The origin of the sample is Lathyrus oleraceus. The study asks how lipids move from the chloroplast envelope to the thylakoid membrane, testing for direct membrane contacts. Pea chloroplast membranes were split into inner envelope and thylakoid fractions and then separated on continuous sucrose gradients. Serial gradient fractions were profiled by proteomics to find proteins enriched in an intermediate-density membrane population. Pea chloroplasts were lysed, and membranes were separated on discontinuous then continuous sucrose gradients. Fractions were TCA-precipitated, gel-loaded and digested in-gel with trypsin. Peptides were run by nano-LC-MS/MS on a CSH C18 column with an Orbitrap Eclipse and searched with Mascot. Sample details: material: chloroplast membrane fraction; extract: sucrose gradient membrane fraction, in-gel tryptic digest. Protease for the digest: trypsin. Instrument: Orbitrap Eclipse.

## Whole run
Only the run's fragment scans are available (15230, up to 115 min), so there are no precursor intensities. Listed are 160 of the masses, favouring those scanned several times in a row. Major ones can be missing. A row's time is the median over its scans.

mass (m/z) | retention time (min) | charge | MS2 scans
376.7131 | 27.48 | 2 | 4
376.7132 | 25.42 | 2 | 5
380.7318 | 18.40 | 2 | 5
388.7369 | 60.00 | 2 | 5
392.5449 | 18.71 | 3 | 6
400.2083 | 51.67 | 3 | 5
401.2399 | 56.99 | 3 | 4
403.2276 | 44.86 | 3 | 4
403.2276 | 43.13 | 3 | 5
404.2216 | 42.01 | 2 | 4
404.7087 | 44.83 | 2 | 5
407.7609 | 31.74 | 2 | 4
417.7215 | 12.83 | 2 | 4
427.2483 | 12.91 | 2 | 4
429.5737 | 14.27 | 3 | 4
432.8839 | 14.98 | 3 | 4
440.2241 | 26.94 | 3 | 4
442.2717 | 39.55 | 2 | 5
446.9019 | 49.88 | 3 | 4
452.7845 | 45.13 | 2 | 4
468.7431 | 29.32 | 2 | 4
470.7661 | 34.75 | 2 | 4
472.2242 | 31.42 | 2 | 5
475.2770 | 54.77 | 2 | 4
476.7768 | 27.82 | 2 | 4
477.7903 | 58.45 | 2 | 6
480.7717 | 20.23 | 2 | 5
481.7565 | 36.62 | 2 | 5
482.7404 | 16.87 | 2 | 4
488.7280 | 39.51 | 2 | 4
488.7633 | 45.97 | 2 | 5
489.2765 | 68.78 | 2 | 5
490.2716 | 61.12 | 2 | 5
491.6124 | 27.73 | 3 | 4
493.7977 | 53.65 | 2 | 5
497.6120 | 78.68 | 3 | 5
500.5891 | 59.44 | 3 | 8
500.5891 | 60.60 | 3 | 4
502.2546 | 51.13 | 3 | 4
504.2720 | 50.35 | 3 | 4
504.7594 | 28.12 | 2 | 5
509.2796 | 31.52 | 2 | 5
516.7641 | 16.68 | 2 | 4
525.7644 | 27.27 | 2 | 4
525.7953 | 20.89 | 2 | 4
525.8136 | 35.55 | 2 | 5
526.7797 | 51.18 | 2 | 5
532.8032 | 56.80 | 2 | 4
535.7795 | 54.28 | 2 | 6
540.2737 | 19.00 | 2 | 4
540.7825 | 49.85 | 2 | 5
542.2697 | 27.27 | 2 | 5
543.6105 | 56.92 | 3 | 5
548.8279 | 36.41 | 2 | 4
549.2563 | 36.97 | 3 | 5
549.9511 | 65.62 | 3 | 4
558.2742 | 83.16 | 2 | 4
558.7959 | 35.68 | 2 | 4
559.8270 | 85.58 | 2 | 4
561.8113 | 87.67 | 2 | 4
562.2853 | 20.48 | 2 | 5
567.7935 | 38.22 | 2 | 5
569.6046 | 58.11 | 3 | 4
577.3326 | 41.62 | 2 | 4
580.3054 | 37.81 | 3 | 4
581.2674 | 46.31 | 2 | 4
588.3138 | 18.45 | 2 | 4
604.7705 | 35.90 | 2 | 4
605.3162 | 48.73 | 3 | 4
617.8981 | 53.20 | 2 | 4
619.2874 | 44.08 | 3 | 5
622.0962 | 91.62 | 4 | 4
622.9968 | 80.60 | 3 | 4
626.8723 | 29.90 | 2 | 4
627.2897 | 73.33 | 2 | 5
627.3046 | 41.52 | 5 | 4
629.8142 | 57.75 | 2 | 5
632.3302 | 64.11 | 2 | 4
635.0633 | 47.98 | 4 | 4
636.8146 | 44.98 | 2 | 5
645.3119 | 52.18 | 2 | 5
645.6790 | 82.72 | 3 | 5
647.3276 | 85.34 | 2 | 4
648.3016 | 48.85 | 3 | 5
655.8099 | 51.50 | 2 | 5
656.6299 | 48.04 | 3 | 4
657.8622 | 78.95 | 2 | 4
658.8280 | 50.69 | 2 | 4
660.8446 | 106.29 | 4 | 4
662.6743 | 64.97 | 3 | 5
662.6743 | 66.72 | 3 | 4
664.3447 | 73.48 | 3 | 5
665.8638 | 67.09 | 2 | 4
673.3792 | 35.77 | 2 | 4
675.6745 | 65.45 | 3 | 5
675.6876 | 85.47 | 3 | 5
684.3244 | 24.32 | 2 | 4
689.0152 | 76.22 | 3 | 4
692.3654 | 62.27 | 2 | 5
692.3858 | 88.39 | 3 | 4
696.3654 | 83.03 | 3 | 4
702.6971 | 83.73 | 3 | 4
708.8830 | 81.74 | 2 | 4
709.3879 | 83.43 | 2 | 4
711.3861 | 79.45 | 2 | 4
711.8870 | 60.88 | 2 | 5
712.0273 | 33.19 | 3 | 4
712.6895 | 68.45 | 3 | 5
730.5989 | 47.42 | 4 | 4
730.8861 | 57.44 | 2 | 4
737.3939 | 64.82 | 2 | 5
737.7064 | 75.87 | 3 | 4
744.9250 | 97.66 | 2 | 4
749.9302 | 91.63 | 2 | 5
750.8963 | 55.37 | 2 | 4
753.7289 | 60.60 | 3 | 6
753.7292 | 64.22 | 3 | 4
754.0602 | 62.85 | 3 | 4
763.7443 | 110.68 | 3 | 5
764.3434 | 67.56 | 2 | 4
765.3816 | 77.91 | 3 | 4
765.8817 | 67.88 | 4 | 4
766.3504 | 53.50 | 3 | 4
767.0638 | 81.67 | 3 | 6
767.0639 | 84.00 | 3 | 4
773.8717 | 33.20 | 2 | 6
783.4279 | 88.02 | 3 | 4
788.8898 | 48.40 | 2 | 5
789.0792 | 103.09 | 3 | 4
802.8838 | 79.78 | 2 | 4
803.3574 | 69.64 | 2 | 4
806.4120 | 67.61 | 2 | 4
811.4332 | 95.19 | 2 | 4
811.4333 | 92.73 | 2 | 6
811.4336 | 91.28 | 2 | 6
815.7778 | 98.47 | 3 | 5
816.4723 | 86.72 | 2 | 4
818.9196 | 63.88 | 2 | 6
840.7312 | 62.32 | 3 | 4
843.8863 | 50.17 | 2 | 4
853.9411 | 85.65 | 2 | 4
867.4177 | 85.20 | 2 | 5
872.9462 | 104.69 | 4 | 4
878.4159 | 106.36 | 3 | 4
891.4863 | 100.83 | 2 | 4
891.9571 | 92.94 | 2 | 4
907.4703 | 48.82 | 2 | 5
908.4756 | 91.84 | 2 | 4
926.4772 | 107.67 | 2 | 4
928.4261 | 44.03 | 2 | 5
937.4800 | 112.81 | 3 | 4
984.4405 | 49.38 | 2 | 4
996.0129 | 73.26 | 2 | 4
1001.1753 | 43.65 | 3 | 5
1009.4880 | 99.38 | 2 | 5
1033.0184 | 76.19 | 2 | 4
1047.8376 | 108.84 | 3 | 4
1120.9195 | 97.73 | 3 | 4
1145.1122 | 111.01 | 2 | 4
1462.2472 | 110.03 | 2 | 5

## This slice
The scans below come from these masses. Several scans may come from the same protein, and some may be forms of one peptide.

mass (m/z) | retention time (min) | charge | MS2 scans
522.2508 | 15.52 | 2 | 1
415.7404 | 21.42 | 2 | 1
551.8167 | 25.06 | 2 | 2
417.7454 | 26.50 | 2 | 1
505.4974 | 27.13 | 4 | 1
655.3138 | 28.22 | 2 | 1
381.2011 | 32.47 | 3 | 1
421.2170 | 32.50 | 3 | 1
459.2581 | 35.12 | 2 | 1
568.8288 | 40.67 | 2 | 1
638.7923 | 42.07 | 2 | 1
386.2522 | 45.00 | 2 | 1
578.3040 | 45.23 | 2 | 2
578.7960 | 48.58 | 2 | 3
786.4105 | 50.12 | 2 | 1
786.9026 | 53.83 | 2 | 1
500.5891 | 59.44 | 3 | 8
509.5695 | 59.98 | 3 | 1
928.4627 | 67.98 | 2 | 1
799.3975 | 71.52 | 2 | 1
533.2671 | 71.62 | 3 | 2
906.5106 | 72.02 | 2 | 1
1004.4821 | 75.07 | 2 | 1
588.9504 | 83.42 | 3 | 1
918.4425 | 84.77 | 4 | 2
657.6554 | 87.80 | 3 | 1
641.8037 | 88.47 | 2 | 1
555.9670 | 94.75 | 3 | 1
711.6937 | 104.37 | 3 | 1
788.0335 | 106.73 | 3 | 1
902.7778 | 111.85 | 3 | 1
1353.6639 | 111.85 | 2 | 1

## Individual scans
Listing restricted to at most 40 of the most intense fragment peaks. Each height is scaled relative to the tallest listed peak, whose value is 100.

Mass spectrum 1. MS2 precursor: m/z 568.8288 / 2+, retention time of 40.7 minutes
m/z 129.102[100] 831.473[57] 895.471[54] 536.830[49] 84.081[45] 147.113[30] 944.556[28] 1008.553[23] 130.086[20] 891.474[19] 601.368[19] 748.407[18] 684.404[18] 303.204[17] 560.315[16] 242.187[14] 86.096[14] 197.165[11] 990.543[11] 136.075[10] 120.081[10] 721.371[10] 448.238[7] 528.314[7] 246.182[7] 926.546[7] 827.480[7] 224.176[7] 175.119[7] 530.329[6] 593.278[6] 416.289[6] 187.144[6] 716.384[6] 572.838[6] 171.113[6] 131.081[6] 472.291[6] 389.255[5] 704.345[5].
Sequence: KLFM[Oxidation]ANIGVK
Confidence: near certain
From: Uncharacterized protein (KIW84_057006, A0A9D5AHJ7)
Assigned peaks: y1 = 147.113, y2 = 246.182, y3 = 303.204, y4 = 416.289, y5 = 530.329, y6 = 601.368, y7 = 748.407, y8 = 895.471, y8++ = 448.238, y9 = 1008.553, b2 = 242.187, b3 = 389.255, b6 = 721.371, b8 = 891.474, b9 = 990.543, y1-H2O = 129.102, y1-NH3 = 130.086, y7-CH4SO = 684.404, y8-CH4SO = 831.473, y9-CH4SO = 944.556, b2-H2O = 224.176, b4-CH4SO = 472.291, b6-NH3 = 704.345, b8-CH4SO = 827.480, b9-CH4SO = 926.546, prec-CH4SO++ = 536.830, prec-NH3++ = 560.315, int IG = 171.113, imm(K-NH3) = 84.081, imm(L/I) = 86.096, imm(F) = 120.081

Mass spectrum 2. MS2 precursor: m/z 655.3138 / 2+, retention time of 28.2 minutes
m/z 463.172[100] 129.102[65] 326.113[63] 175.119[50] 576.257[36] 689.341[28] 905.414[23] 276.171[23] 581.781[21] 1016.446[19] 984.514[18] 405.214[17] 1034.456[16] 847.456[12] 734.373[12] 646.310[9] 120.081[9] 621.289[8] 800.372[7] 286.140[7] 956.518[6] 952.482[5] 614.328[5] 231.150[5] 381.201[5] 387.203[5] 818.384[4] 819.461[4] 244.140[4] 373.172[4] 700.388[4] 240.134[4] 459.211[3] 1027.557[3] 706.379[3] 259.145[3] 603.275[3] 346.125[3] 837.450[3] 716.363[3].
Sequence: FKESELIHC[Trioxidation]R
Confidence: very likely
From: Chlorophyll a-b binding protein, chloroplastic (KIW84_012438, A0A9D5GWC2)
Assigned peaks: y1 = 175.119, y2 = 326.113, y3 = 463.172, y4 = 576.257, y5 = 689.341, y6 = 818.384, y7 = 905.414, y8 = 1034.456, y9++ = 581.781, b2 = 276.171, b3 = 405.214, b5 = 621.289, b6 = 734.373, b7 = 847.456, b8 = 984.514, y6-H2O = 800.372, y8-H2O = 1016.446, b2-NH3 = 259.145, b3-H2O = 387.203, b5-H2O = 603.275, b6-H2O = 716.363, a6 = 706.379, a7 = 819.461, a8 = 956.518, prec-H2O++ = 646.310, int ESE = 346.125, int ESEL = 459.211, imm(F) = 120.081

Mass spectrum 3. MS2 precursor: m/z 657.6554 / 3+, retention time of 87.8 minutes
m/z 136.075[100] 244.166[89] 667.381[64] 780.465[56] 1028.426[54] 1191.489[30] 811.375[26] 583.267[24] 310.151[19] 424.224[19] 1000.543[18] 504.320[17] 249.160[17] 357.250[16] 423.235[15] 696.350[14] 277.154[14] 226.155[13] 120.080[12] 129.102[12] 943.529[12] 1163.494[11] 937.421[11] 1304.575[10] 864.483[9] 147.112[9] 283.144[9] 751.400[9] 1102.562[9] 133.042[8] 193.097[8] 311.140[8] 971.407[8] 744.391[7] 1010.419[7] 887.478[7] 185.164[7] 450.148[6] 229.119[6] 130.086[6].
Sequence: ATHIC[Carbamidomethyl]LDC[Carbamidomethyl]GYIYFLPK
Confidence: near certain
From: Rubredoxin family protein (KIW84_025499, A0A9D4YKM3)
Assigned peaks: y1 = 147.112, y2 = 244.166, y3 = 357.250, y4 = 504.320, y5 = 667.381, y6 = 780.465, y7 = 943.529, y8 = 1000.543, b3 = 310.151, b4 = 423.235, b5 = 583.267, b6 = 696.350, b7 = 811.375, b8 = 971.407, b9 = 1028.426, b10 = 1191.489, b11 = 1304.575, y1-H2O = 129.102, y1-NH3 = 130.086, y2-H2O = 226.155, b9-H2O = 1010.419, a10 = 1163.494, int LD = 229.119, int YI-CO = 249.160, int YI = 277.154, int YF-CO = 283.144, int YF = 311.140, int IYF = 424.224, imm(F) = 120.080, imm(C(cam)) = 133.042, imm(Y) = 136.075

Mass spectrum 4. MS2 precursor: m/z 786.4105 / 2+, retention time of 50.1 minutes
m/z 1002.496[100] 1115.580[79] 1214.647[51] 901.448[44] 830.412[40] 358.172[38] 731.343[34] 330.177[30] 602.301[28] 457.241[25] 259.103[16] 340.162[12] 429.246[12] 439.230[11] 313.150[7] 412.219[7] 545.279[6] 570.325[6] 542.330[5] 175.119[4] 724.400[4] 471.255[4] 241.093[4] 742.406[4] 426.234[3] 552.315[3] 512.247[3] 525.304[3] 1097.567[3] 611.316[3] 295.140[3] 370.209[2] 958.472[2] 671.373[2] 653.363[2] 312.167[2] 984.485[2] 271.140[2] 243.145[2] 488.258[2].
Sequence: SGGGVVITAVEGGGNAAR
Confidence: near certain
From: Rubredoxin family protein (KIW84_025499, A0A9D4YKM3)
Assigned peaks: y1 = 175.119, y5 = 488.258, y6 = 545.279, y7 = 602.301, y8 = 731.343, y9 = 830.412, y10 = 901.448, y11 = 1002.496, y12 = 1115.580, y13 = 1214.647, b4 = 259.103, b5 = 358.172, b6 = 457.241, b7 = 570.325, b8 = 671.373, b9 = 742.406, y11-H2O = 984.485, y12-H2O = 1097.567, b4-H2O = 241.093, b5-H2O = 340.162, b6-H2O = 439.230, b7-H2O = 552.315, b8-H2O = 653.363, b9-H2O = 724.400, a5 = 330.177, a6 = 429.246, a7 = 542.330, int GGGV = 271.140

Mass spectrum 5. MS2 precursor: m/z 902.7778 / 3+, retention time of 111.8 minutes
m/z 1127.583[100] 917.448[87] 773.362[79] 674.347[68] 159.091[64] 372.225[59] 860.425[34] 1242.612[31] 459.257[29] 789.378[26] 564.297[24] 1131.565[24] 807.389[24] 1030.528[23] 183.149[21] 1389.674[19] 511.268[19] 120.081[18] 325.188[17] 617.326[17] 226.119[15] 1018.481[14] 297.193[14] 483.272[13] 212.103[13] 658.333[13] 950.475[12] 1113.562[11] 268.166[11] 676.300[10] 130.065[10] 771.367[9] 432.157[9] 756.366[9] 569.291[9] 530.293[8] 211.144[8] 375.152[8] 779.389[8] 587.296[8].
Sequence: LTGTDVGYPGGLWFDPLGWGSASPQK
Confidence: near certain
From: Chlorophyll a-b binding protein, chloroplastic (lhaB, Q41038)
Assigned peaks: y3 = 372.225, y4 = 459.257, y5 = 530.293, y6 = 617.326, y7 = 674.347, y8 = 860.425, y9 = 917.448, y10 = 1030.528, y11 = 1127.583, y11++ = 564.297, y12 = 1242.612, y13 = 1389.674, y18++ = 950.475, b8 = 807.389, b11 = 1018.481, b12 = 1131.565, b6-H2O = 569.291, b8-H2O = 789.378, b12-H2O = 1113.562, a8 = 779.389, int PL-CO = 183.149, int PL = 211.144, int PGG = 212.103, int PQ = 226.119, int PLG = 268.166, int PGGL = 325.188, int TGTD = 375.152, int PGGLW = 511.268, int PGGLWF = 658.333, imm(F) = 120.081, imm(W) = 159.091

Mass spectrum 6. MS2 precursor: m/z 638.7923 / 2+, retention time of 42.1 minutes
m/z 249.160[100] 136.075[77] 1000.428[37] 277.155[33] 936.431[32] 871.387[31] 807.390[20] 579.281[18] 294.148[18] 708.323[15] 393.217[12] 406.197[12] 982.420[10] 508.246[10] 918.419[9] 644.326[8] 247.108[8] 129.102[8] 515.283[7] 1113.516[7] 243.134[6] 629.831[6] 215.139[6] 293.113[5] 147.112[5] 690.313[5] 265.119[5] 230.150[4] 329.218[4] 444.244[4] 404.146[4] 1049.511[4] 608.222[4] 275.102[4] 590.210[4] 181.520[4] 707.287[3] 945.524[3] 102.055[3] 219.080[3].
Sequence: YLEYEADVM[Oxidation]K
Confidence: near certain
From: NADH dehydrogenase [ubiquinone] 1 alpha subcomplex subunit 13 (KIW84_063502, A0A9D5A6W5)
Assigned peaks: y1 = 147.112, y2 = 294.148, y3 = 393.217, y4 = 508.246, y5 = 579.281, y6 = 708.323, y7 = 871.387, y8 = 1000.428, y9 = 1113.516, b2 = 277.155, b3 = 406.197, y1-H2O = 129.102, y2-CH4SO = 230.150, y3-CH4SO = 329.218, y4-CH4SO = 444.244, y5-CH4SO = 515.283, y6-CH4SO = 644.326, y6-H2O = 690.313, y7-CH4SO = 807.390, y8-CH4SO = 936.431, y8-H2O = 982.420, y9-CH4SO = 1049.511, a2 = 249.160, int LE-CO = 215.139, int LE = 243.134, int EY-CO = 265.119, int EY-H2O = 275.102, int EY = 293.113, imm(E) = 102.055, imm(Y) = 136.075

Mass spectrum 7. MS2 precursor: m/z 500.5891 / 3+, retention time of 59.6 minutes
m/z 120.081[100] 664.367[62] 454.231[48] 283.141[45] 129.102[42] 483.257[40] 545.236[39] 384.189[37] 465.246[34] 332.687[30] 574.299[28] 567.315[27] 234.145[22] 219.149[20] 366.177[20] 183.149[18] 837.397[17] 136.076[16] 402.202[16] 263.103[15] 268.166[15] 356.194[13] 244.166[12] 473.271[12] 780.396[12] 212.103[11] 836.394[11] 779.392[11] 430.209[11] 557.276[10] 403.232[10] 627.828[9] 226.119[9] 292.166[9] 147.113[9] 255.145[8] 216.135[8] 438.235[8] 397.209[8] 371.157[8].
Sequence: KYPGGAFDPLGYSK
Confidence: near certain
From: Chlorophyll a-b binding protein, chloroplastic (KIW84_012438, A0A9D5GWC2)
Assigned peaks: y1 = 147.113, y2 = 234.145, y3 = 397.209, y4 = 454.231, y5 = 567.315, y6 = 664.367, y6++ = 332.687, y7 = 779.392, b2 = 292.166, b6 = 574.299, b8 = 836.394, y1-H2O = 129.102, y2-H2O = 216.135, b6-NH3 = 557.276, int PGG = 212.103, int FD = 263.103, int PLG = 268.166, int PGGA = 283.141, int PGGAF = 430.209, int PGGAFD = 545.236, imm(F) = 120.081, imm(Y) = 136.076

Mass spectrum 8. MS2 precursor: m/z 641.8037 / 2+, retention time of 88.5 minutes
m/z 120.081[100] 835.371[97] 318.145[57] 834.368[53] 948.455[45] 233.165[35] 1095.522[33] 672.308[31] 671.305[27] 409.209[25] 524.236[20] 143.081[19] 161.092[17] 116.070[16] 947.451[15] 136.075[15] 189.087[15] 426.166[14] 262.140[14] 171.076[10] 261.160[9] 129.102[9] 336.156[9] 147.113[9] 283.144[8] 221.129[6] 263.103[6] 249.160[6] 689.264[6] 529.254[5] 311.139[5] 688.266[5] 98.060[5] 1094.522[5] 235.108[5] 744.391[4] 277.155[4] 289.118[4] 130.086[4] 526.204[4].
Sequence: STFIYFDFDK
Confidence: near certain
From: Uncharacterized protein (KIW84_057006, A0A9D5AHJ7)
Assigned peaks: y1 = 147.113, y2 = 262.140, y3 = 409.209, y4 = 524.236, y5 = 671.305, y6 = 834.368, y7 = 947.451, y8 = 1094.522, b2 = 189.087, b3 = 336.156, y1-H2O = 129.102, y1-NH3 = 130.086, b2-H2O = 171.076, b3-H2O = 318.145, a2 = 161.092, int FI-CO = 233.165, int FD-CO = 235.108, int IY-CO = 249.160, int FI = 261.160, int FD = 263.103, int IY = 277.155, int YF-CO = 283.144, int YF = 311.139, int YFD = 426.166, imm(F) = 120.081, imm(Y) = 136.075

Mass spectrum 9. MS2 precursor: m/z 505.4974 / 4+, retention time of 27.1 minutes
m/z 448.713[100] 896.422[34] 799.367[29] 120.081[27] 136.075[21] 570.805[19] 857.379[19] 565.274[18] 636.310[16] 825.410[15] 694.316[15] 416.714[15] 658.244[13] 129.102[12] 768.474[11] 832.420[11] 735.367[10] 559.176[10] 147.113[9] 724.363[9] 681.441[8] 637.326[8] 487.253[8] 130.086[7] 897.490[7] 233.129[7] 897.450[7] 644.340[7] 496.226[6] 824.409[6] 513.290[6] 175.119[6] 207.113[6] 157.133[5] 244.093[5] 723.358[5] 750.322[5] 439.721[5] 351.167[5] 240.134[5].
Sequence: EKEEESFDQESPRPIAK
Confidence: very likely
From: AIG1-type G domain-containing protein (KIW84_071688, A0A9D4VKW4)
Assigned peaks: y1 = 147.113, y6 = 681.441, y7 = 768.474, y9++ = 513.290, y10++ = 570.805, y11++ = 644.340, y1-H2O = 129.102, y1-NH3 = 130.086, b2-H2O = 240.134, imm(F) = 120.081

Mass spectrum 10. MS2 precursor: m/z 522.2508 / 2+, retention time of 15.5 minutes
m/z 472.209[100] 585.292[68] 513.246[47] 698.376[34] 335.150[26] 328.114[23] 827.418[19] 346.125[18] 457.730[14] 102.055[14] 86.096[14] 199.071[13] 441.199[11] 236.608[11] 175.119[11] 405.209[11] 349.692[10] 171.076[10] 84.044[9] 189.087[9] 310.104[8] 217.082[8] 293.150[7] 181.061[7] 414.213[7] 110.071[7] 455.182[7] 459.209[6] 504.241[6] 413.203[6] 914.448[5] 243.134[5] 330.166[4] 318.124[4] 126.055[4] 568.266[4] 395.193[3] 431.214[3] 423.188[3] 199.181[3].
Sequence: ESELIHC[Carbamidomethyl]R
Confidence: near certain
From: Chlorophyll a-b binding protein, chloroplastic (KIW84_012438, A0A9D5GWC2)
Assigned peaks: y1 = 175.119, y2 = 335.150, y3 = 472.209, y4 = 585.292, y4++ = 293.150, y5 = 698.376, y5++ = 349.692, y6 = 827.418, y6++ = 414.213, y7 = 914.448, y7++ = 457.730, b2 = 217.082, b3 = 346.125, b4 = 459.209, y3-NH3 = 455.182, y4-NH3 = 568.266, y6-H2O++ = 405.209, b2-H2O = 199.071, b3-H2O = 328.114, b4-H2O = 441.199, a1 = 102.055, a2 = 189.087, a4 = 431.214, prec-H2O++ = 513.246, int EL = 243.134, int SEL = 330.166, imm(E-H2O) = 84.044, imm(L/I) = 86.096, imm(H) = 110.071

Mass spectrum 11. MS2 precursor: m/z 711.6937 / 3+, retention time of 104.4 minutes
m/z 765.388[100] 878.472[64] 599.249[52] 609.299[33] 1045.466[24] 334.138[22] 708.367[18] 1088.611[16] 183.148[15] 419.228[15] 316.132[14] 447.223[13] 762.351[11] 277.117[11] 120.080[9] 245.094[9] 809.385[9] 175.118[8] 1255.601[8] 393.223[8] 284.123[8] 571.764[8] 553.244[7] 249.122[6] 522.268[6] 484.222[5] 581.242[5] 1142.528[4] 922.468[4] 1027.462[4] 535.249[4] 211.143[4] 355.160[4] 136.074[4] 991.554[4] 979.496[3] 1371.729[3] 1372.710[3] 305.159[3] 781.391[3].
Sequence: FEGIPM[Oxidation]APADPILGVSEAFR
Confidence: near certain
From: Aspartate aminotransferase (KIW84_060753, A0A9D4W2A0)
Assigned peaks: y1 = 175.118, y3 = 393.223, y4 = 522.268, y5 = 609.299, y6 = 708.367, y7 = 765.388, y8 = 878.472, y9 = 991.554, y10 = 1088.611, y13 = 1371.729, b2 = 277.117, b3 = 334.138, b4 = 447.223, b7 = 762.351, b10 = 1045.466, b11 = 1142.528, b12 = 1255.601, b3-H2O = 316.132, b10-H2O = 1027.462, a2 = 249.122, a4 = 419.228, int IP-CO = 183.148, int IP = 211.143, int PM[Oxidation] = 245.094, int PAD = 284.123, int APAD = 355.160, int PM[Oxidation]APA = 484.222, int PM[Oxidation]APAD = 599.249, imm(F) = 120.080

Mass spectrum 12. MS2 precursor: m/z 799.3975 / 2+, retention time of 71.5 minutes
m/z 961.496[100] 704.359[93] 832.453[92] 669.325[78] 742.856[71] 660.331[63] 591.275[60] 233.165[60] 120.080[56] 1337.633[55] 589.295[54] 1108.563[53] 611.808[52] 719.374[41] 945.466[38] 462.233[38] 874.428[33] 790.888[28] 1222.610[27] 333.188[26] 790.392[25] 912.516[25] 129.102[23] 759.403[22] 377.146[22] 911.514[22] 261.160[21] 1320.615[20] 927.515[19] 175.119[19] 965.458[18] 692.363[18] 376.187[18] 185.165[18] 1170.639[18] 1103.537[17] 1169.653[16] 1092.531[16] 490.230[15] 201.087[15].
Sequence: LFDNFEKLEEASR
Confidence: near certain
From: Uncharacterized protein (KIW84_057006, A0A9D5AHJ7)
Assigned peaks: y1 = 175.119, y3 = 333.188, y4 = 462.233, y5 = 591.275, y6 = 704.359, y7 = 832.453, y8 = 961.496, y9 = 1108.563, y10 = 1222.610, y10++ = 611.808, y11 = 1337.633, y11++ = 669.325, y12++ = 742.856, b2 = 261.160, b3 = 376.187, b4 = 490.230, y11-NH3 = 1320.615, a2 = 233.165, prec-H2O++ = 790.392, prec-NH3++ = 790.888, int EA = 201.087, int FDN = 377.146, imm(F) = 120.080
Another precursor seems to contribute: SKFQEVPETGVTFADVAGADQAK/3 at m/z 799.07, with y6 = 589.295, y7 = 660.331, b6 = 719.374, y8 = 759.403, y9 = 874.428, b8 = 945.466, y11 = 1092.531, b10 = 1103.537

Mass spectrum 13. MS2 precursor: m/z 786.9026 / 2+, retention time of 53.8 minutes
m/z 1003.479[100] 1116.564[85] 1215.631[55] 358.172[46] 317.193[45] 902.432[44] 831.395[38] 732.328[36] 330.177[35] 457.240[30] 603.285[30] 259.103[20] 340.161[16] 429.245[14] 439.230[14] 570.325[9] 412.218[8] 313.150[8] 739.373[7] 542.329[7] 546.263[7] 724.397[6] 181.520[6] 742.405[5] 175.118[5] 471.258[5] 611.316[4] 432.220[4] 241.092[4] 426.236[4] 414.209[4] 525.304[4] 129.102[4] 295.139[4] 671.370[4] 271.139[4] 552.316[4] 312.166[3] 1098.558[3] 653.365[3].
Relative to scan 4, the neutral mass is about 0.98 Da heavier. Shared peaks include scan 4's b4, b5, b6, b7, b8, b9 and y1. Shifted by that mass: that scan's y6 to 546.263, y7 to 603.285, y8 to 732.328, y9 to 831.395, y10 to 902.432.
Sequence: SGGGVVITAVEGGGN[Deamidated]AAR
Confidence: near certain
From: Rubredoxin family protein (KIW84_025499, A0A9D4YKM3)
Assigned peaks: y1 = 175.118, y3 = 317.193, y4 = 432.220, y6 = 546.263, y7 = 603.285, y8 = 732.328, y9 = 831.395, y10 = 902.432, y11 = 1003.479, y12 = 1116.564, y13 = 1215.631, b4 = 259.103, b5 = 358.172, b6 = 457.240, b7 = 570.325, b8 = 671.370, b9 = 742.405, y4-H2O = 414.209, y12-H2O = 1098.558, b4-H2O = 241.092, b5-H2O = 340.161, b6-H2O = 439.230, b7-H2O = 552.316, b8-H2O = 653.365, b9-H2O = 724.397, a5 = 330.177, a6 = 429.245, a7 = 542.329, int GGGV = 271.139

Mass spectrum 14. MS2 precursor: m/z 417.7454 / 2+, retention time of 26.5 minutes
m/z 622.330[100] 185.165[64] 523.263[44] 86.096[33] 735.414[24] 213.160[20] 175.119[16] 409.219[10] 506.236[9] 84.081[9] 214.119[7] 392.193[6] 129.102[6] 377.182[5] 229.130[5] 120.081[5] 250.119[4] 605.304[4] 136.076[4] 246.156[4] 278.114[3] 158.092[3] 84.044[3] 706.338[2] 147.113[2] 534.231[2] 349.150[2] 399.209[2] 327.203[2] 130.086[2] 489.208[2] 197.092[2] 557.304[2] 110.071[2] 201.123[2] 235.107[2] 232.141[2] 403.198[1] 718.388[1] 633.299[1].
Sequence: VLVNYAR
Confidence: near certain
From: 3-oxoacyl-[acyl-carrier-protein] reductase (KIW84_052854, A0A9D5AFT2)
Assigned peaks: y1 = 175.119, y2 = 246.156, y3 = 409.219, y4 = 523.263, y5 = 622.330, y6 = 735.414, b2 = 213.160, y1-NH3 = 158.092, y2-NH3 = 229.130, y3-NH3 = 392.193, y4-NH3 = 506.236, y5-NH3 = 605.304, y6-NH3 = 718.388, a2 = 185.165, int VN = 214.119, int YA = 235.107, int NY-CO = 250.119, int NY = 278.114, int LVN = 327.203, int NYA = 349.150, int VNY = 377.182, imm(L/I) = 86.096, imm(Y) = 136.076

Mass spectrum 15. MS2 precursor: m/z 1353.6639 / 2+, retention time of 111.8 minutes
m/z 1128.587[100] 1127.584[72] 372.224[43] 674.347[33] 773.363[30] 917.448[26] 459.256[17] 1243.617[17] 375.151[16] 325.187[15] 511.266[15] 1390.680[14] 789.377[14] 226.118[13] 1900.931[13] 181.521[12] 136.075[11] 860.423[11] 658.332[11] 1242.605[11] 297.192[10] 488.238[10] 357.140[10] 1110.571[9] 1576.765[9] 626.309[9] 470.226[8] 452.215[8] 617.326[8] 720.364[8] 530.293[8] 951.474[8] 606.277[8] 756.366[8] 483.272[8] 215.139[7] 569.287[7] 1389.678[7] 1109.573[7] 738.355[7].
Same neutral mass as scan 5, in a different charge state and at about the same time. The peaks in common include scan 5's y5, y6, y7, y8, y9, y11, y12 and y13.
Sequence: LTGTDVGYPGGLWFDPLGWGSASPQK
Confidence: very likely
From: Chlorophyll a-b binding protein, chloroplastic (lhaB, Q41038)
Assigned peaks: y3 = 372.224, y4 = 459.256, y5 = 530.293, y6 = 617.326, y7 = 674.347, y8 = 860.423, y9 = 917.448, y11 = 1127.584, y12 = 1242.605, y13 = 1389.678, b2 = 215.139, b5 = 488.238, y11-H2O = 1109.573, b5-H2O = 470.226, b6-H2O = 569.287, b7-H2O = 626.309, b8-H2O = 789.377, int PQ = 226.118, int PGGL = 325.187, int TGTD = 375.151, int PGGLW = 511.266, int PGGLWF = 658.332, imm(Y) = 136.075, y11 isotope = 1128.587

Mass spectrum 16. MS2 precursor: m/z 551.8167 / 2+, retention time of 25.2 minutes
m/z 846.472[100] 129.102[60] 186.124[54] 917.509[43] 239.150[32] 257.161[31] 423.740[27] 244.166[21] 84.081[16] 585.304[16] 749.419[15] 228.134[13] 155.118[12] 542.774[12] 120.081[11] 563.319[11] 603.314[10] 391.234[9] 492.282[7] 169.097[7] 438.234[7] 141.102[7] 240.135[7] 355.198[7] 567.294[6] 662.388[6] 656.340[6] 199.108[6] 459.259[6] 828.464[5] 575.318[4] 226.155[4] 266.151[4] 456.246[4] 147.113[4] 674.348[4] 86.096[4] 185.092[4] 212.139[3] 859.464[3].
Sequence: GKAPSVATFPK
Confidence: near certain
From: Uncharacterized protein (KIW84_064789, A0A9D4WFA7)
Assigned peaks: y1 = 147.113, y2 = 244.166, y3 = 391.234, y4 = 492.282, y5 = 563.319, y6 = 662.388, y7 = 749.419, y8 = 846.472, y8++ = 423.740, y9 = 917.509, y9++ = 459.259, b2 = 186.124, b3 = 257.161, b9 = 859.464, y1-H2O = 129.102, y2-H2O = 226.155, y8-H2O = 828.464, b2-NH3 = 169.097, b3-H2O = 239.150, b3-NH3 = 240.135, int PS = 185.092, int APSV = 355.198, int PSVAT = 456.246, int PSVATF = 603.314, imm(K-NH3) = 84.081, imm(F) = 120.081

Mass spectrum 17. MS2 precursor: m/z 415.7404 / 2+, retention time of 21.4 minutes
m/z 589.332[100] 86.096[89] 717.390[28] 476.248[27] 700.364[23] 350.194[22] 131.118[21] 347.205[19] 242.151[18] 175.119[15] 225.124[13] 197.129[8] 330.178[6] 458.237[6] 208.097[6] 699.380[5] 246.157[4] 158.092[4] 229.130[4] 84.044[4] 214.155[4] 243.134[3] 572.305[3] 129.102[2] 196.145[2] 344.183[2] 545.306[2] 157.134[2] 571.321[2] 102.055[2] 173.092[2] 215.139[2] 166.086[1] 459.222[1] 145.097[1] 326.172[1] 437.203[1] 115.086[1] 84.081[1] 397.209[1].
Sequence: IQLETAR
Confidence: near certain
From: ALBINO3-like protein 1 (KIW84_052808, A0A9D4WQV0)
Assigned peaks: y1 = 175.119, y2 = 246.157, y3 = 347.205, y4 = 476.248, y5 = 589.332, y6 = 717.390, b2 = 242.151, y1-NH3 = 158.092, y2-NH3 = 229.130, y3-NH3 = 330.178, y4-H2O = 458.237, y4-NH3 = 459.222, y5-H2O = 571.321, y5-NH3 = 572.305, y6-H2O = 699.380, y6-NH3 = 700.364, y6-H2O++ = 350.194, b2-NH3 = 225.124, a2 = 214.155, int TA-CO = 145.097, int TA = 173.092, int LE-CO = 215.139, int LE = 243.134, int LET-H2O = 326.172, int LET = 344.183, imm(E-H2O) = 84.044, imm(L/I) = 86.096, imm(E) = 102.055

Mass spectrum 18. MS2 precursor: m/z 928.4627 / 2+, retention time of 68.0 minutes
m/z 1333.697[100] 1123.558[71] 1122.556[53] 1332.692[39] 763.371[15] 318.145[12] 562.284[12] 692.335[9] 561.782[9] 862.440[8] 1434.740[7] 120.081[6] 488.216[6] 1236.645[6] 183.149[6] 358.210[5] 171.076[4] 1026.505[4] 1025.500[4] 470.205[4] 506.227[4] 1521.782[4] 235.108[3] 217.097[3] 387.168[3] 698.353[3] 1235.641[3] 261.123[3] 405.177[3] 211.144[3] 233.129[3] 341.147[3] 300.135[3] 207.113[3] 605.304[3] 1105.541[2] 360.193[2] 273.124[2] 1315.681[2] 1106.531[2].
Sequence: FSTSTPLPYVASANASSR
Confidence: near certain
From: Chlorophyll a-b binding protein, chloroplastic (KIW84_012438, A0A9D5GWC2)
Assigned peaks: y6 = 605.304, y7 = 692.335, y8 = 763.371, y9 = 862.440, y10 = 1025.500, y11 = 1122.556, y11++ = 561.782, y12 = 1235.641, y13 = 1332.692, b2 = 235.108, b2-H2O = 217.097, b3-H2O = 318.145, b4-H2O = 405.177, b5-H2O = 506.227, a2 = 207.113, int PL-CO = 183.149, int PL = 211.144, int PY-CO = 233.129, int PY = 261.123, int PYV = 360.193, imm(F) = 120.081, y11++ isotope = 562.284, y10 isotope = 1026.505, y11 isotope = 1123.558

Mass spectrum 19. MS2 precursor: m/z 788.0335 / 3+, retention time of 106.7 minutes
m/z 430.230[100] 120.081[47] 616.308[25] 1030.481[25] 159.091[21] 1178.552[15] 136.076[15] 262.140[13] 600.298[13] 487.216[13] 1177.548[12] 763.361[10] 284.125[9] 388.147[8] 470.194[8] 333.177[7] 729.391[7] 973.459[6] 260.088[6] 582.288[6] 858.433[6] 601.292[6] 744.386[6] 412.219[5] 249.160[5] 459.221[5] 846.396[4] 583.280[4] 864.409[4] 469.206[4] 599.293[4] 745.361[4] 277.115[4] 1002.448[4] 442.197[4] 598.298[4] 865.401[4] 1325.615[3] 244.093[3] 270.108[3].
Sequence: SGDQVLYTSSFFGDELWPADK
Confidence: near certain
From: Rubredoxin family protein (KIW84_025499, A0A9D4YKM3)
Assigned peaks: y2 = 262.140, y3 = 333.177, y4 = 430.230, y5 = 616.308, y6 = 729.391, y7 = 858.433, y8 = 973.459, y9 = 1030.481, y10 = 1177.548, b3 = 260.088, b4 = 388.147, b5 = 487.216, b6 = 600.298, b7 = 763.361, b8 = 864.409, y4-H2O = 412.219, y5-H2O = 598.298, b5-H2O = 469.206, b5-NH3 = 470.194, b6-H2O = 582.288, b8-H2O = 846.396, a5 = 459.221, int DQ = 244.093, int PAD = 284.125, imm(F) = 120.081, imm(Y) = 136.076, imm(W) = 159.091, y10 isotope = 1178.552

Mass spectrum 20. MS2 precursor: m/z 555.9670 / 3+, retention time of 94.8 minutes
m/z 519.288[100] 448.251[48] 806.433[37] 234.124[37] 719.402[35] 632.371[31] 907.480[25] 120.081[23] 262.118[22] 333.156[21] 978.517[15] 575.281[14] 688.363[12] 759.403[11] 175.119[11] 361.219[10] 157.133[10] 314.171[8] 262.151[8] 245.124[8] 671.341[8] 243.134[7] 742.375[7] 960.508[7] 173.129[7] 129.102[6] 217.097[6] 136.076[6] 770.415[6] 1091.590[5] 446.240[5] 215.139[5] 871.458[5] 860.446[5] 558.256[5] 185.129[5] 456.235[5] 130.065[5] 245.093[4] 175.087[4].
Sequence: NFALELATSSLASVSR
Confidence: near certain
From: GST N-terminal domain-containing protein (KIW84_010029, A0A9D5B978)
Assigned peaks: y1 = 175.119, y2 = 262.151, y3 = 361.219, y4 = 448.251, y5 = 519.288, y6 = 632.371, y7 = 719.402, y8 = 806.433, y9 = 907.480, y10 = 978.517, b2 = 262.118, b3 = 333.156, b4 = 446.240, b5 = 575.281, b6 = 688.363, b7 = 759.403, b8 = 860.446, y2-NH3 = 245.124, y10-H2O = 960.508, b2-NH3 = 245.093, b5-NH3 = 558.256, b6-NH3 = 671.341, b7-NH3 = 742.375, a2 = 234.124, int AL-CO = 157.133, int AL = 185.129, int LE-CO = 215.139, int LE = 243.134, int ALE = 314.171, imm(F) = 120.081

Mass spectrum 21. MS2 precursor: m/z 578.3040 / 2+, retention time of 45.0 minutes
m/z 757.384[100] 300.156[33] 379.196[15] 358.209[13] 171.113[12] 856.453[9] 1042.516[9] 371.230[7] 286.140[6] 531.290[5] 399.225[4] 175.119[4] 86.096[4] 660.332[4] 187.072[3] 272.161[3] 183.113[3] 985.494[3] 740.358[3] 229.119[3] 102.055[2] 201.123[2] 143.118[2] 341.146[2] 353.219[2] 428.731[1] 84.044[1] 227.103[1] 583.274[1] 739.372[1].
Sequence: LGEVPENLER
Confidence: near certain
From: Chlorophyll a-b binding protein, chloroplastic (KIW84_012438, A0A9D5GWC2)
Assigned peaks: y1 = 175.119, y4 = 531.290, y5 = 660.332, y6 = 757.384, y6++ = 379.196, y7 = 856.453, y7++ = 428.731, y8 = 985.494, y9 = 1042.516, b2 = 171.113, b3 = 300.156, b4 = 399.225, y6-NH3 = 740.358, a2 = 143.118, a3 = 272.161, a4 = 371.230, int GE = 187.072, int EV-CO = 201.123, int PE = 227.103, int EV = 229.119, int GEV = 286.140, int PEN = 341.146, int PENLE = 583.274, imm(E-H2O) = 84.044, imm(L/I) = 86.096, imm(E) = 102.055

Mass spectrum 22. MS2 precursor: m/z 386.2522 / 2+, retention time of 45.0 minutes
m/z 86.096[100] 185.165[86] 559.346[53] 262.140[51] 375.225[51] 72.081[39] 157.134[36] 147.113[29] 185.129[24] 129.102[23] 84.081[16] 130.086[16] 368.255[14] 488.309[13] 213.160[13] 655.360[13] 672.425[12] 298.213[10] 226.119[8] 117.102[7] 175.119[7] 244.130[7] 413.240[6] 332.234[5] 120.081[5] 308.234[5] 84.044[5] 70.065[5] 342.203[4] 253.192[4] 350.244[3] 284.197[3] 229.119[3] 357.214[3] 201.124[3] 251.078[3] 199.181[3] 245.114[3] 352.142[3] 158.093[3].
Sequence: VIAILDK
Confidence: very likely
From: Ribosome-binding factor A (KIW84_050104, A0A9D4WGJ5)
Assigned peaks: y1 = 147.113, y2 = 262.140, y3 = 375.225, y4 = 488.309, y5 = 559.346, y6 = 672.425, b2 = 213.160, b3 = 284.197, y1-H2O = 129.102, y1-NH3 = 130.086, y2-H2O = 244.130, y2-NH3 = 245.114, y3-H2O = 357.214, a2 = 185.165, int IA-CO = 157.134, int IA = 185.129, int LD-CO = 201.124, int LD = 229.119, int IAI = 298.213, int ILD = 342.203, int AILD = 413.240, imm(V) = 72.081, imm(K-NH3) = 84.081, imm(L/I) = 86.096

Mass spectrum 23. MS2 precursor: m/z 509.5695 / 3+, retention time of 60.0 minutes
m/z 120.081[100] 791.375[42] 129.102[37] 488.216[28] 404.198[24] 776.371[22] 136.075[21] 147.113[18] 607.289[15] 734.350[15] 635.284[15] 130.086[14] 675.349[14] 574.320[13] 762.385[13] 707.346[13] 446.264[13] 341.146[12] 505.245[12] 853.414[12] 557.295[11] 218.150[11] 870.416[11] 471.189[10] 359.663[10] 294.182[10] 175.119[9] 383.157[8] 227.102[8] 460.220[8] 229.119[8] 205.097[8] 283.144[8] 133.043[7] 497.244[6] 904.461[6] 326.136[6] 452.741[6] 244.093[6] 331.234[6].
Sequence: FPENFTGC[Carbamidomethyl]QDLAK
Confidence: near certain
From: Photosystem I reaction center subunit N, chloroplastic (KIW84_052037, A0A9D4WLL5)
Assigned peaks: y1 = 147.113, y2 = 218.150, y3 = 331.234, y4 = 446.264, y5 = 574.320, y6 = 734.350, y7 = 791.375, b4 = 488.216, b5 = 635.284, y1-H2O = 129.102, y1-NH3 = 130.086, y5-NH3 = 557.295, b4-NH3 = 471.189, a4 = 460.220, a5 = 607.289, int PE = 227.102, int DL = 229.119, int EN = 244.093, int PEN = 341.146, imm(F) = 120.081, imm(C(cam)) = 133.043

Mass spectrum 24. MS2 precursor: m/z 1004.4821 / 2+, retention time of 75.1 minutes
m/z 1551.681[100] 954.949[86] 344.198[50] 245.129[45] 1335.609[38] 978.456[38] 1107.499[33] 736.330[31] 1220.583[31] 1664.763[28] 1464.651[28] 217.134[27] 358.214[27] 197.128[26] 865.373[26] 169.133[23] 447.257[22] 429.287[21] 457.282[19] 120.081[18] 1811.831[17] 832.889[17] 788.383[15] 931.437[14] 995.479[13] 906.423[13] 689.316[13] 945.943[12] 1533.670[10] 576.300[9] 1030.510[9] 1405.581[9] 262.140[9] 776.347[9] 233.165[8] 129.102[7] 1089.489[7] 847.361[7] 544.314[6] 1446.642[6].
Sequence: VPFISEDLELEC[Carbamidomethyl]EGKDK
Confidence: near certain
From: Photosystem I reaction center subunit N, chloroplastic (KIW84_052037, A0A9D4WLL5)
Assigned peaks: y2 = 262.140, y4 = 447.257, y5 = 576.300, y6 = 736.330, y7 = 865.373, y8 = 978.456, y9 = 1107.499, y10 = 1220.583, y11 = 1335.609, y12 = 1464.651, y13 = 1551.681, y13++ = 776.347, y14 = 1664.763, y14++ = 832.889, y15 = 1811.831, y15++ = 906.423, y16++ = 954.949, b2 = 197.128, b3 = 344.198, b4 = 457.282, b5 = 544.314, b7 = 788.383, b9 = 1030.510, b16++ = 931.437, y1-H2O = 129.102, y7-H2O = 847.361, y9-H2O = 1089.489, y12-H2O = 1446.642, y13-H2O = 1533.670, y16-H2O++ = 945.943, a2 = 169.133, a4 = 429.287, prec-H2O++ = 995.479, int PF-CO = 217.134, int PF = 245.129, int PFI = 358.214, int PFISED = 689.316, imm(F) = 120.081

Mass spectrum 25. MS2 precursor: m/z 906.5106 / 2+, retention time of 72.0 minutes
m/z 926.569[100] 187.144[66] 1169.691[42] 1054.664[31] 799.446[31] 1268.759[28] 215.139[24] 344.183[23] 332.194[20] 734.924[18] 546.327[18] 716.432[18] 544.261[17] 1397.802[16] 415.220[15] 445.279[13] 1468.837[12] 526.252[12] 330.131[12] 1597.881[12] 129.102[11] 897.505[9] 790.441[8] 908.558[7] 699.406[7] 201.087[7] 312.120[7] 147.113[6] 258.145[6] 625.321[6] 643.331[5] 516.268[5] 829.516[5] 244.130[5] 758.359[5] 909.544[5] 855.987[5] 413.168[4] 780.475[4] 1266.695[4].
Sequence: TIEAEVDKPLGLTLGQK
Confidence: near certain
From: Rubredoxin family protein (KIW84_025499, A0A9D4YKM3)
Assigned peaks: y1 = 147.113, y3 = 332.194, y4 = 445.279, y5 = 546.327, y7 = 716.432, y8 = 829.516, y9 = 926.569, y10 = 1054.664, y11 = 1169.691, y12 = 1268.759, y13 = 1397.802, y13++ = 699.406, y14 = 1468.837, y14++ = 734.924, y15 = 1597.881, y15++ = 799.446, y16++ = 855.987, b2 = 215.139, b3 = 344.183, b4 = 415.220, b5 = 544.261, b6 = 643.331, b7 = 758.359, b12 = 1266.695, y1-H2O = 129.102, y2-NH3 = 258.145, y9-H2O = 908.558, y9-NH3 = 909.544, y15-H2O++ = 790.441, b5-H2O = 526.252, b6-H2O = 625.321, a2 = 187.144, a5 = 516.268, prec-H2O++ = 897.505, int EA = 201.087, int DK = 244.130, int EAE-H2O = 312.120, int EAE = 330.131

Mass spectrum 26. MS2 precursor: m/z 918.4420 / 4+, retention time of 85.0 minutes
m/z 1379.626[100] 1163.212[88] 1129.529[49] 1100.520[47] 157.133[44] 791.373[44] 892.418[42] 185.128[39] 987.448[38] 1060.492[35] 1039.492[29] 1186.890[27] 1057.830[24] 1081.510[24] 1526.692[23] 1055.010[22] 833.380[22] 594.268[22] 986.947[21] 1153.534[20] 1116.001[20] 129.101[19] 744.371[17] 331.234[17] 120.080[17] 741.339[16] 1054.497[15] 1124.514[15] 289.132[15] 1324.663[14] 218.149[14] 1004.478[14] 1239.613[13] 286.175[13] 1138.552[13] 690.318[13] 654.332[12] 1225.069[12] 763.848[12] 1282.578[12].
Compared with scan 23, this peptide measures about 2144.05 Da heavier. The peaks in common include that scan's y2, y3 and y7.
Sequence: LATSGANFARAYTVQFGTC[Carbamidomethyl]KFPENFTGC[Carbamidomethyl]QDLAK
Confidence: very likely
From: Photosystem I reaction center subunit N, chloroplastic (KIW84_052037, A0A9D4WLL5)
Assigned peaks: y2 = 218.149, y3 = 331.234, y7 = 791.373, y8 = 892.418, y9 = 1039.492, y10 = 1153.534, y11 = 1282.578, y12 = 1379.626, y12++ = 690.318, y13 = 1526.692, y13++ = 763.848, y17++ = 986.947, y18++ = 1060.492, y19++ = 1124.514, b2 = 185.128, b3 = 286.175, b13 = 1324.663, y1-H2O = 129.101, y19-NH3++ = 1116.001, b8-H2O = 744.371, b13-NH3++ = 654.332, a2 = 157.133, int C[Carbamidomethyl]K = 289.132, imm(F) = 120.080, y17++ isotope = 987.448

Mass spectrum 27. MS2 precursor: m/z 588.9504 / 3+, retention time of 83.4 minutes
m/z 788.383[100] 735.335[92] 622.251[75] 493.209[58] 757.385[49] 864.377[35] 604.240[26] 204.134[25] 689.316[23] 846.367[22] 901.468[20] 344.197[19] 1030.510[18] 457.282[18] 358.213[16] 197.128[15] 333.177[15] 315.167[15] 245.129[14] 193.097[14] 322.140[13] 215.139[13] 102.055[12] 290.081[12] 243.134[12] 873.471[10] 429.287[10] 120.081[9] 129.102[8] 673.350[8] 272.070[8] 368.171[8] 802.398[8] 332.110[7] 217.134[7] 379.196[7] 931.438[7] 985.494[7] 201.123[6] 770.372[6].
Compared with scan 24, this peptide measures about 243.12 Da lighter. Shared peaks include scan 24's b2, b3, b4, b7 and b9. Shifted by that mass: scan 24's y4 to 204.134 (y2 here), y5 to 333.177 (y3 here), y6 to 493.209 (y4 here), y7 to 622.251 (y5 here), y8 to 735.335 (y6 here).
Sequence: VPFISEDLELEC[Carbamidomethyl]EGK
Confidence: near certain
From: Photosystem I reaction center subunit N, chloroplastic (KIW84_052037, A0A9D4WLL5)
Assigned peaks: y2 = 204.134, y3 = 333.177, y4 = 493.209, y5 = 622.251, y6 = 735.335, y6++ = 368.171, y7 = 864.377, b2 = 197.128, b3 = 344.197, b4 = 457.282, b6 = 673.350, b7 = 788.383, b8 = 901.468, b9 = 1030.510, y1-H2O = 129.102, y3-H2O = 315.167, y5-H2O = 604.240, y7-H2O = 846.367, b7-H2O = 770.372, a4 = 429.287, a8 = 873.471, int IS = 201.123, int LE-CO = 215.139, int PF-CO = 217.134, int LE = 243.134, int PF = 245.129, int EC[Carbamidomethyl]-H2O = 272.070, int EC[Carbamidomethyl] = 290.081, int SED = 332.110, int PFI = 358.213, int PFISED = 689.316, imm(E) = 102.055, imm(F) = 120.081

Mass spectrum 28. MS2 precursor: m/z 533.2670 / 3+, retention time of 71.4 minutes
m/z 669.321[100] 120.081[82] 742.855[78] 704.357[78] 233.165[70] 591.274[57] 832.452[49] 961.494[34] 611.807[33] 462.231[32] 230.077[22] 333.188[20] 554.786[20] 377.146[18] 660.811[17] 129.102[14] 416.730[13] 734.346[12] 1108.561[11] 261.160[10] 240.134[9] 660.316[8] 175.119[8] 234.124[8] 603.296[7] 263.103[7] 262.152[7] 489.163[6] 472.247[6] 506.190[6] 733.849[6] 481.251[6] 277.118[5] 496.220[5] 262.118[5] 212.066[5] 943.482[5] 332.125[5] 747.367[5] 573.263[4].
The same neutral mass as scan 12, in a different charge state and at about the same time. The peaks in common include that scan's y5, y6, y7, y8, y9, y10++, y11++ and y12++.
Sequence: LFDNFEKLEEASR
Confidence: near certain
From: Uncharacterized protein (KIW84_057006, A0A9D5AHJ7)
Assigned peaks: y1 = 175.119, y2 = 262.152, y3 = 333.188, y4 = 462.231, y5 = 591.274, y6 = 704.357, y7 = 832.452, y7++ = 416.730, y8 = 961.494, y8++ = 481.251, y9 = 1108.561, y9++ = 554.786, y10++ = 611.807, y11++ = 669.321, y12++ = 742.855, b2 = 261.160, y5-H2O = 573.263, y8-H2O = 943.482, y8-H2O++ = 472.247, y10-NH3++ = 603.296, y11-NH3++ = 660.811, y12-H2O++ = 733.849, y12-NH3++ = 734.346, b11-NH3++ = 660.316, a2 = 233.165, int DN = 230.077, int NF-CO = 234.124, int NF = 262.118, int FD = 263.103, int FE = 277.118, int FDN = 377.146, int DNFE = 506.190, imm(F) = 120.081

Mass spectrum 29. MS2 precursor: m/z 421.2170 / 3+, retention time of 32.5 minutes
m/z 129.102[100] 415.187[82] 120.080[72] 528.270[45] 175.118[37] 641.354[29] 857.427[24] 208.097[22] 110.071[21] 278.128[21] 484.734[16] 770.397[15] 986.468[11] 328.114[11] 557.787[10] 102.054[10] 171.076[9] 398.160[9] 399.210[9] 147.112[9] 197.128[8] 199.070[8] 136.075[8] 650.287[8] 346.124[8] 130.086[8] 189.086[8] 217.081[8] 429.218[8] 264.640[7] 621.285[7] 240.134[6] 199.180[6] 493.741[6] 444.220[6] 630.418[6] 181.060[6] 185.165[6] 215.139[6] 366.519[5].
Relative to scan 2, this peptide measures about 47.98 Da lighter. Recurring here: scan 2's b5 and y1. Shifted by that mass: that scan's y2 to 278.128, y3 to 415.187, y4 to 528.270, y5 to 641.354, y6 to 770.397.
Sequence: FKESELIHCR
Confidence: near certain
From: Chlorophyll a-b binding protein, chloroplastic (KIW84_012438, A0A9D5GWC2)
Assigned peaks: y1 = 175.118, y2 = 278.128, y3 = 415.187, y3++ = 208.097, y4 = 528.270, y4++ = 264.640, y5 = 641.354, y6 = 770.397, y7 = 857.427, y7++ = 429.218, y8 = 986.468, y8++ = 493.741, y9++ = 557.787, b5 = 621.285, y3-NH3 = 398.160, y8-H2O++ = 484.734, int ES-CO = 189.086, int ES-H2O = 199.070, int ES = 217.081, int ESE-H2O = 328.114, int ESE = 346.124, imm(E) = 102.054, imm(H) = 110.071, imm(F) = 120.080

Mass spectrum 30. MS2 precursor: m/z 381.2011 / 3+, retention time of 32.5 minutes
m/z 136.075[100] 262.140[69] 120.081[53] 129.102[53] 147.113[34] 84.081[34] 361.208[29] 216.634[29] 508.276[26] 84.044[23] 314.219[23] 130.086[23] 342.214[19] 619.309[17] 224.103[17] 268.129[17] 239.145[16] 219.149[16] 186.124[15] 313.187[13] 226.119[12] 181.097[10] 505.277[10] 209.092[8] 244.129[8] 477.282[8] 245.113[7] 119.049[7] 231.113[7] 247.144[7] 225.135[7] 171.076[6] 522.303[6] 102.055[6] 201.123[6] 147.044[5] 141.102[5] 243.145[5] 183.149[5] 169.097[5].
Sequence: no reliable match
Seems to contain ions of: GKGVYQFVDK/3 at m/z 380.87, with y1 = 147.113, b2 = 186.124, b3 = 243.145, y2 = 262.140, b4 = 342.214, y3 = 361.208, b5 = 505.277, y4 = 508.276

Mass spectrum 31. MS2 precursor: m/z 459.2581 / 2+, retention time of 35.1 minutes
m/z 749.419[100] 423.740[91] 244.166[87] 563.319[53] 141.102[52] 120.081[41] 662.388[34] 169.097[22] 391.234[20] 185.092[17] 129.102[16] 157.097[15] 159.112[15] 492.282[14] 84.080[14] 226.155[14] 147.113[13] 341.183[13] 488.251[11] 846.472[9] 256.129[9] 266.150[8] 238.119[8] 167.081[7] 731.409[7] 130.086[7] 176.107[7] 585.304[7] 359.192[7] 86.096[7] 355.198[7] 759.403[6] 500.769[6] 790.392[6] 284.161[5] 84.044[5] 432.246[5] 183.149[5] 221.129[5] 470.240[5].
Against scan 16, this peptide measures about 185.12 Da lighter. Recurring here: scan 16's y2, y3, y4, y5, y6, y7, y8 and y8++.
Sequence: APSVATFPK
Confidence: near certain
From: Uncharacterized protein (KIW84_064789, A0A9D4WFA7)
Assigned peaks: y1 = 147.113, y2 = 244.166, y3 = 391.234, y4 = 492.282, y5 = 563.319, y6 = 662.388, y7 = 749.419, y8 = 846.472, y8++ = 423.740, b2 = 169.097, b3 = 256.129, b4 = 355.198, y1-H2O = 129.102, y1-NH3 = 130.086, y2-H2O = 226.155, y7-H2O = 731.409, b3-H2O = 238.119, a2 = 141.102, int PS-CO = 157.097, int PS-H2O = 167.081, int PS = 185.092, int PSV-H2O = 266.150, int PSV = 284.161, int SVAT = 359.192, imm(K-NH3) = 84.080, imm(F) = 120.081

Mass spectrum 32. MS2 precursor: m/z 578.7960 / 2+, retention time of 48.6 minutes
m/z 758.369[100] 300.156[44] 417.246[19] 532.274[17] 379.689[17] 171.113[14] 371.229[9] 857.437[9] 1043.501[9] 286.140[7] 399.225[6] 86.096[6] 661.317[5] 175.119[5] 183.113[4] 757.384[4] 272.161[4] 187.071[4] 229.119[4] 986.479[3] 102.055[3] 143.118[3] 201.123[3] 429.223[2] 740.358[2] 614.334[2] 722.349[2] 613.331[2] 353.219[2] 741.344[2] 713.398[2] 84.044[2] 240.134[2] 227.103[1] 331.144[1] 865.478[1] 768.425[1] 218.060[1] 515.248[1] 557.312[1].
Against scan 21, the neutral mass is about 0.98 Da heavier. Recurring here: scan 21's b2, b3, b4 and y1. Moved by the same mass, divided by the ion's charge: scan 21's y4 to 532.274, y5 to 661.317, y6 to 758.369, y6++ to 379.689, y7 to 857.437.
Sequence: LGEVPEN[Deamidated]LER
Confidence: near certain
From: Chlorophyll a-b binding protein, chloroplastic (KIW84_012438, A0A9D5GWC2)
Assigned peaks: y1 = 175.119, y3 = 417.246, y4 = 532.274, y5 = 661.317, y6 = 758.369, y6++ = 379.689, y7 = 857.437, y7++ = 429.223, y8 = 986.479, y9 = 1043.501, b2 = 171.113, b3 = 300.156, b4 = 399.225, y4-NH3 = 515.248, y6-NH3 = 741.344, a2 = 143.118, a3 = 272.161, a4 = 371.229, int GE = 187.071, int EV-CO = 201.123, int PE = 227.103, int EV = 229.119, int GEV = 286.140, imm(E-H2O) = 84.044, imm(L/I) = 86.096, imm(E) = 102.055

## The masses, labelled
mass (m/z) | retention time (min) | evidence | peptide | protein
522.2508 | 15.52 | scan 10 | ESELIHC[Carbamidomethyl]R | Chlorophyll a-b binding protein, chloroplastic (A0A9D5GWC2)
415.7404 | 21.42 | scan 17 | IQLETAR | ALBINO3-like protein 1 (A0A9D4WQV0)
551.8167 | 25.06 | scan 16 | GKAPSVATFPK | Uncharacterized protein (A0A9D4WFA7)
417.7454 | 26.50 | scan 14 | VLVNYAR | 3-oxoacyl-[acyl-carrier-protein] reductase (A0A9D5AFT2)
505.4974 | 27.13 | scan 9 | EKEEESFDQESPRPIAK | AIG1-type G domain-containing protein (A0A9D4VKW4)
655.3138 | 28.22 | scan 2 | FKESELIHC[Trioxidation]R | Chlorophyll a-b binding protein, chloroplastic (A0A9D5GWC2)
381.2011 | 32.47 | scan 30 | not assigned | -
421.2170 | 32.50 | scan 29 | FKESELIHCR | Chlorophyll a-b binding protein, chloroplastic (A0A9D5GWC2)
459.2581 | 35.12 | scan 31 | APSVATFPK | Uncharacterized protein (A0A9D4WFA7)
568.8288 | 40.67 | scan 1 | KLFM[Oxidation]ANIGVK | Uncharacterized protein (A0A9D5AHJ7)
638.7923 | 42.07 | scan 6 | YLEYEADVM[Oxidation]K | NADH dehydrogenase [ubiquinone] 1 alpha subcomplex subunit 13 (A0A9D5A6W5)
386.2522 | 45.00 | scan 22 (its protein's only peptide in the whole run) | VIAILDK | Ribosome-binding factor A (A0A9D4WGJ5) (rests on one peptide)
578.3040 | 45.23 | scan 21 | LGEVPENLER | Chlorophyll a-b binding protein, chloroplastic (A0A9D5GWC2)
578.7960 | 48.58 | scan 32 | LGEVPEN[Deamidated]LER | Chlorophyll a-b binding protein, chloroplastic (A0A9D5GWC2)
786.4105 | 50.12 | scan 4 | SGGGVVITAVEGGGNAAR | Rubredoxin family protein (A0A9D4YKM3)
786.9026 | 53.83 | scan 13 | SGGGVVITAVEGGGN[Deamidated]AAR | Rubredoxin family protein (A0A9D4YKM3)
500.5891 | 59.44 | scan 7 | KYPGGAFDPLGYSK | Chlorophyll a-b binding protein, chloroplastic (A0A9D5GWC2)
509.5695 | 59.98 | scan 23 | FPENFTGC[Carbamidomethyl]QDLAK | Photosystem I reaction center subunit N, chloroplastic (A0A9D4WLL5)
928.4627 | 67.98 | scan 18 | FSTSTPLPYVASANASSR | Chlorophyll a-b binding protein, chloroplastic (A0A9D5GWC2)
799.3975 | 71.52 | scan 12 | LFDNFEKLEEASR | Uncharacterized protein (A0A9D5AHJ7)
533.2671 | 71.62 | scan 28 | LFDNFEKLEEASR | Uncharacterized protein (A0A9D5AHJ7)
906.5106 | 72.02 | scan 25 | TIEAEVDKPLGLTLGQK | Rubredoxin family protein (A0A9D4YKM3)
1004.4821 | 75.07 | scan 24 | VPFISEDLELEC[Carbamidomethyl]EGKDK | Photosystem I reaction center subunit N, chloroplastic (A0A9D4WLL5)
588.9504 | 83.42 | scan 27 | VPFISEDLELEC[Carbamidomethyl]EGK | Photosystem I reaction center subunit N, chloroplastic (A0A9D4WLL5)
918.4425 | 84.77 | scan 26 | LATSGANFARAYTVQFGTC[Carbamidomethyl]KFPENFTGC[Carbamidomethyl]QDLAK | Photosystem I reaction center subunit N, chloroplastic (A0A9D4WLL5)
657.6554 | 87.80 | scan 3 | ATHIC[Carbamidomethyl]LDC[Carbamidomethyl]GYIYFLPK | Rubredoxin family protein (A0A9D4YKM3)
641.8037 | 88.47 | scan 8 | STFIYFDFDK | Uncharacterized protein (A0A9D5AHJ7)
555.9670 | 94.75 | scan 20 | NFALELATSSLASVSR | GST N-terminal domain-containing protein (A0A9D5B978)
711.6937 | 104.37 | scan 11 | FEGIPM[Oxidation]APADPILGVSEAFR | Aspartate aminotransferase (A0A9D4W2A0)
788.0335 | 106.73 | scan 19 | SGDQVLYTSSFFGDELWPADK | Rubredoxin family protein (A0A9D4YKM3)
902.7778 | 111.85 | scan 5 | LTGTDVGYPGGLWFDPLGWGSASPQK | lhaB
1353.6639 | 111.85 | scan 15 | LTGTDVGYPGGLWFDPLGWGSASPQK | lhaB

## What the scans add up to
- Scans 1, 8, 12 and 28: 3 peptides of Uncharacterized protein (KIW84_057006, A0A9D5AHJ7). These scans cover residues 112-121, 157-166 and 186-198 of its 230 residues.
- Scans 2, 7, 10, 18, 21, 29 and 32: 5 peptides of Chlorophyll a-b binding protein, chloroplastic (KIW84_012438, A0A9D5GWC2). These scans cover residues 25-42, 74-93 and 167-180 of its 242 residues.
- Scans 3, 4, 13, 19 and 25: 4 peptides of Rubredoxin family protein (KIW84_025499, A0A9D4YKM3). These scans cover residues 77-111, 116-136 and 187-202 of its 264 residues.
- Scans 16 and 31: 2 peptides of Uncharacterized protein (KIW84_064789, A0A9D4WFA7). These scans cover residues 91-101 of its 175 residues.
- Scans 23, 24, 26 and 27: 4 peptides of Photosystem I reaction center subunit N, chloroplastic (KIW84_052037, A0A9D4WLL5). These scans cover residues 107-139 and 143-159 of its 170 residues.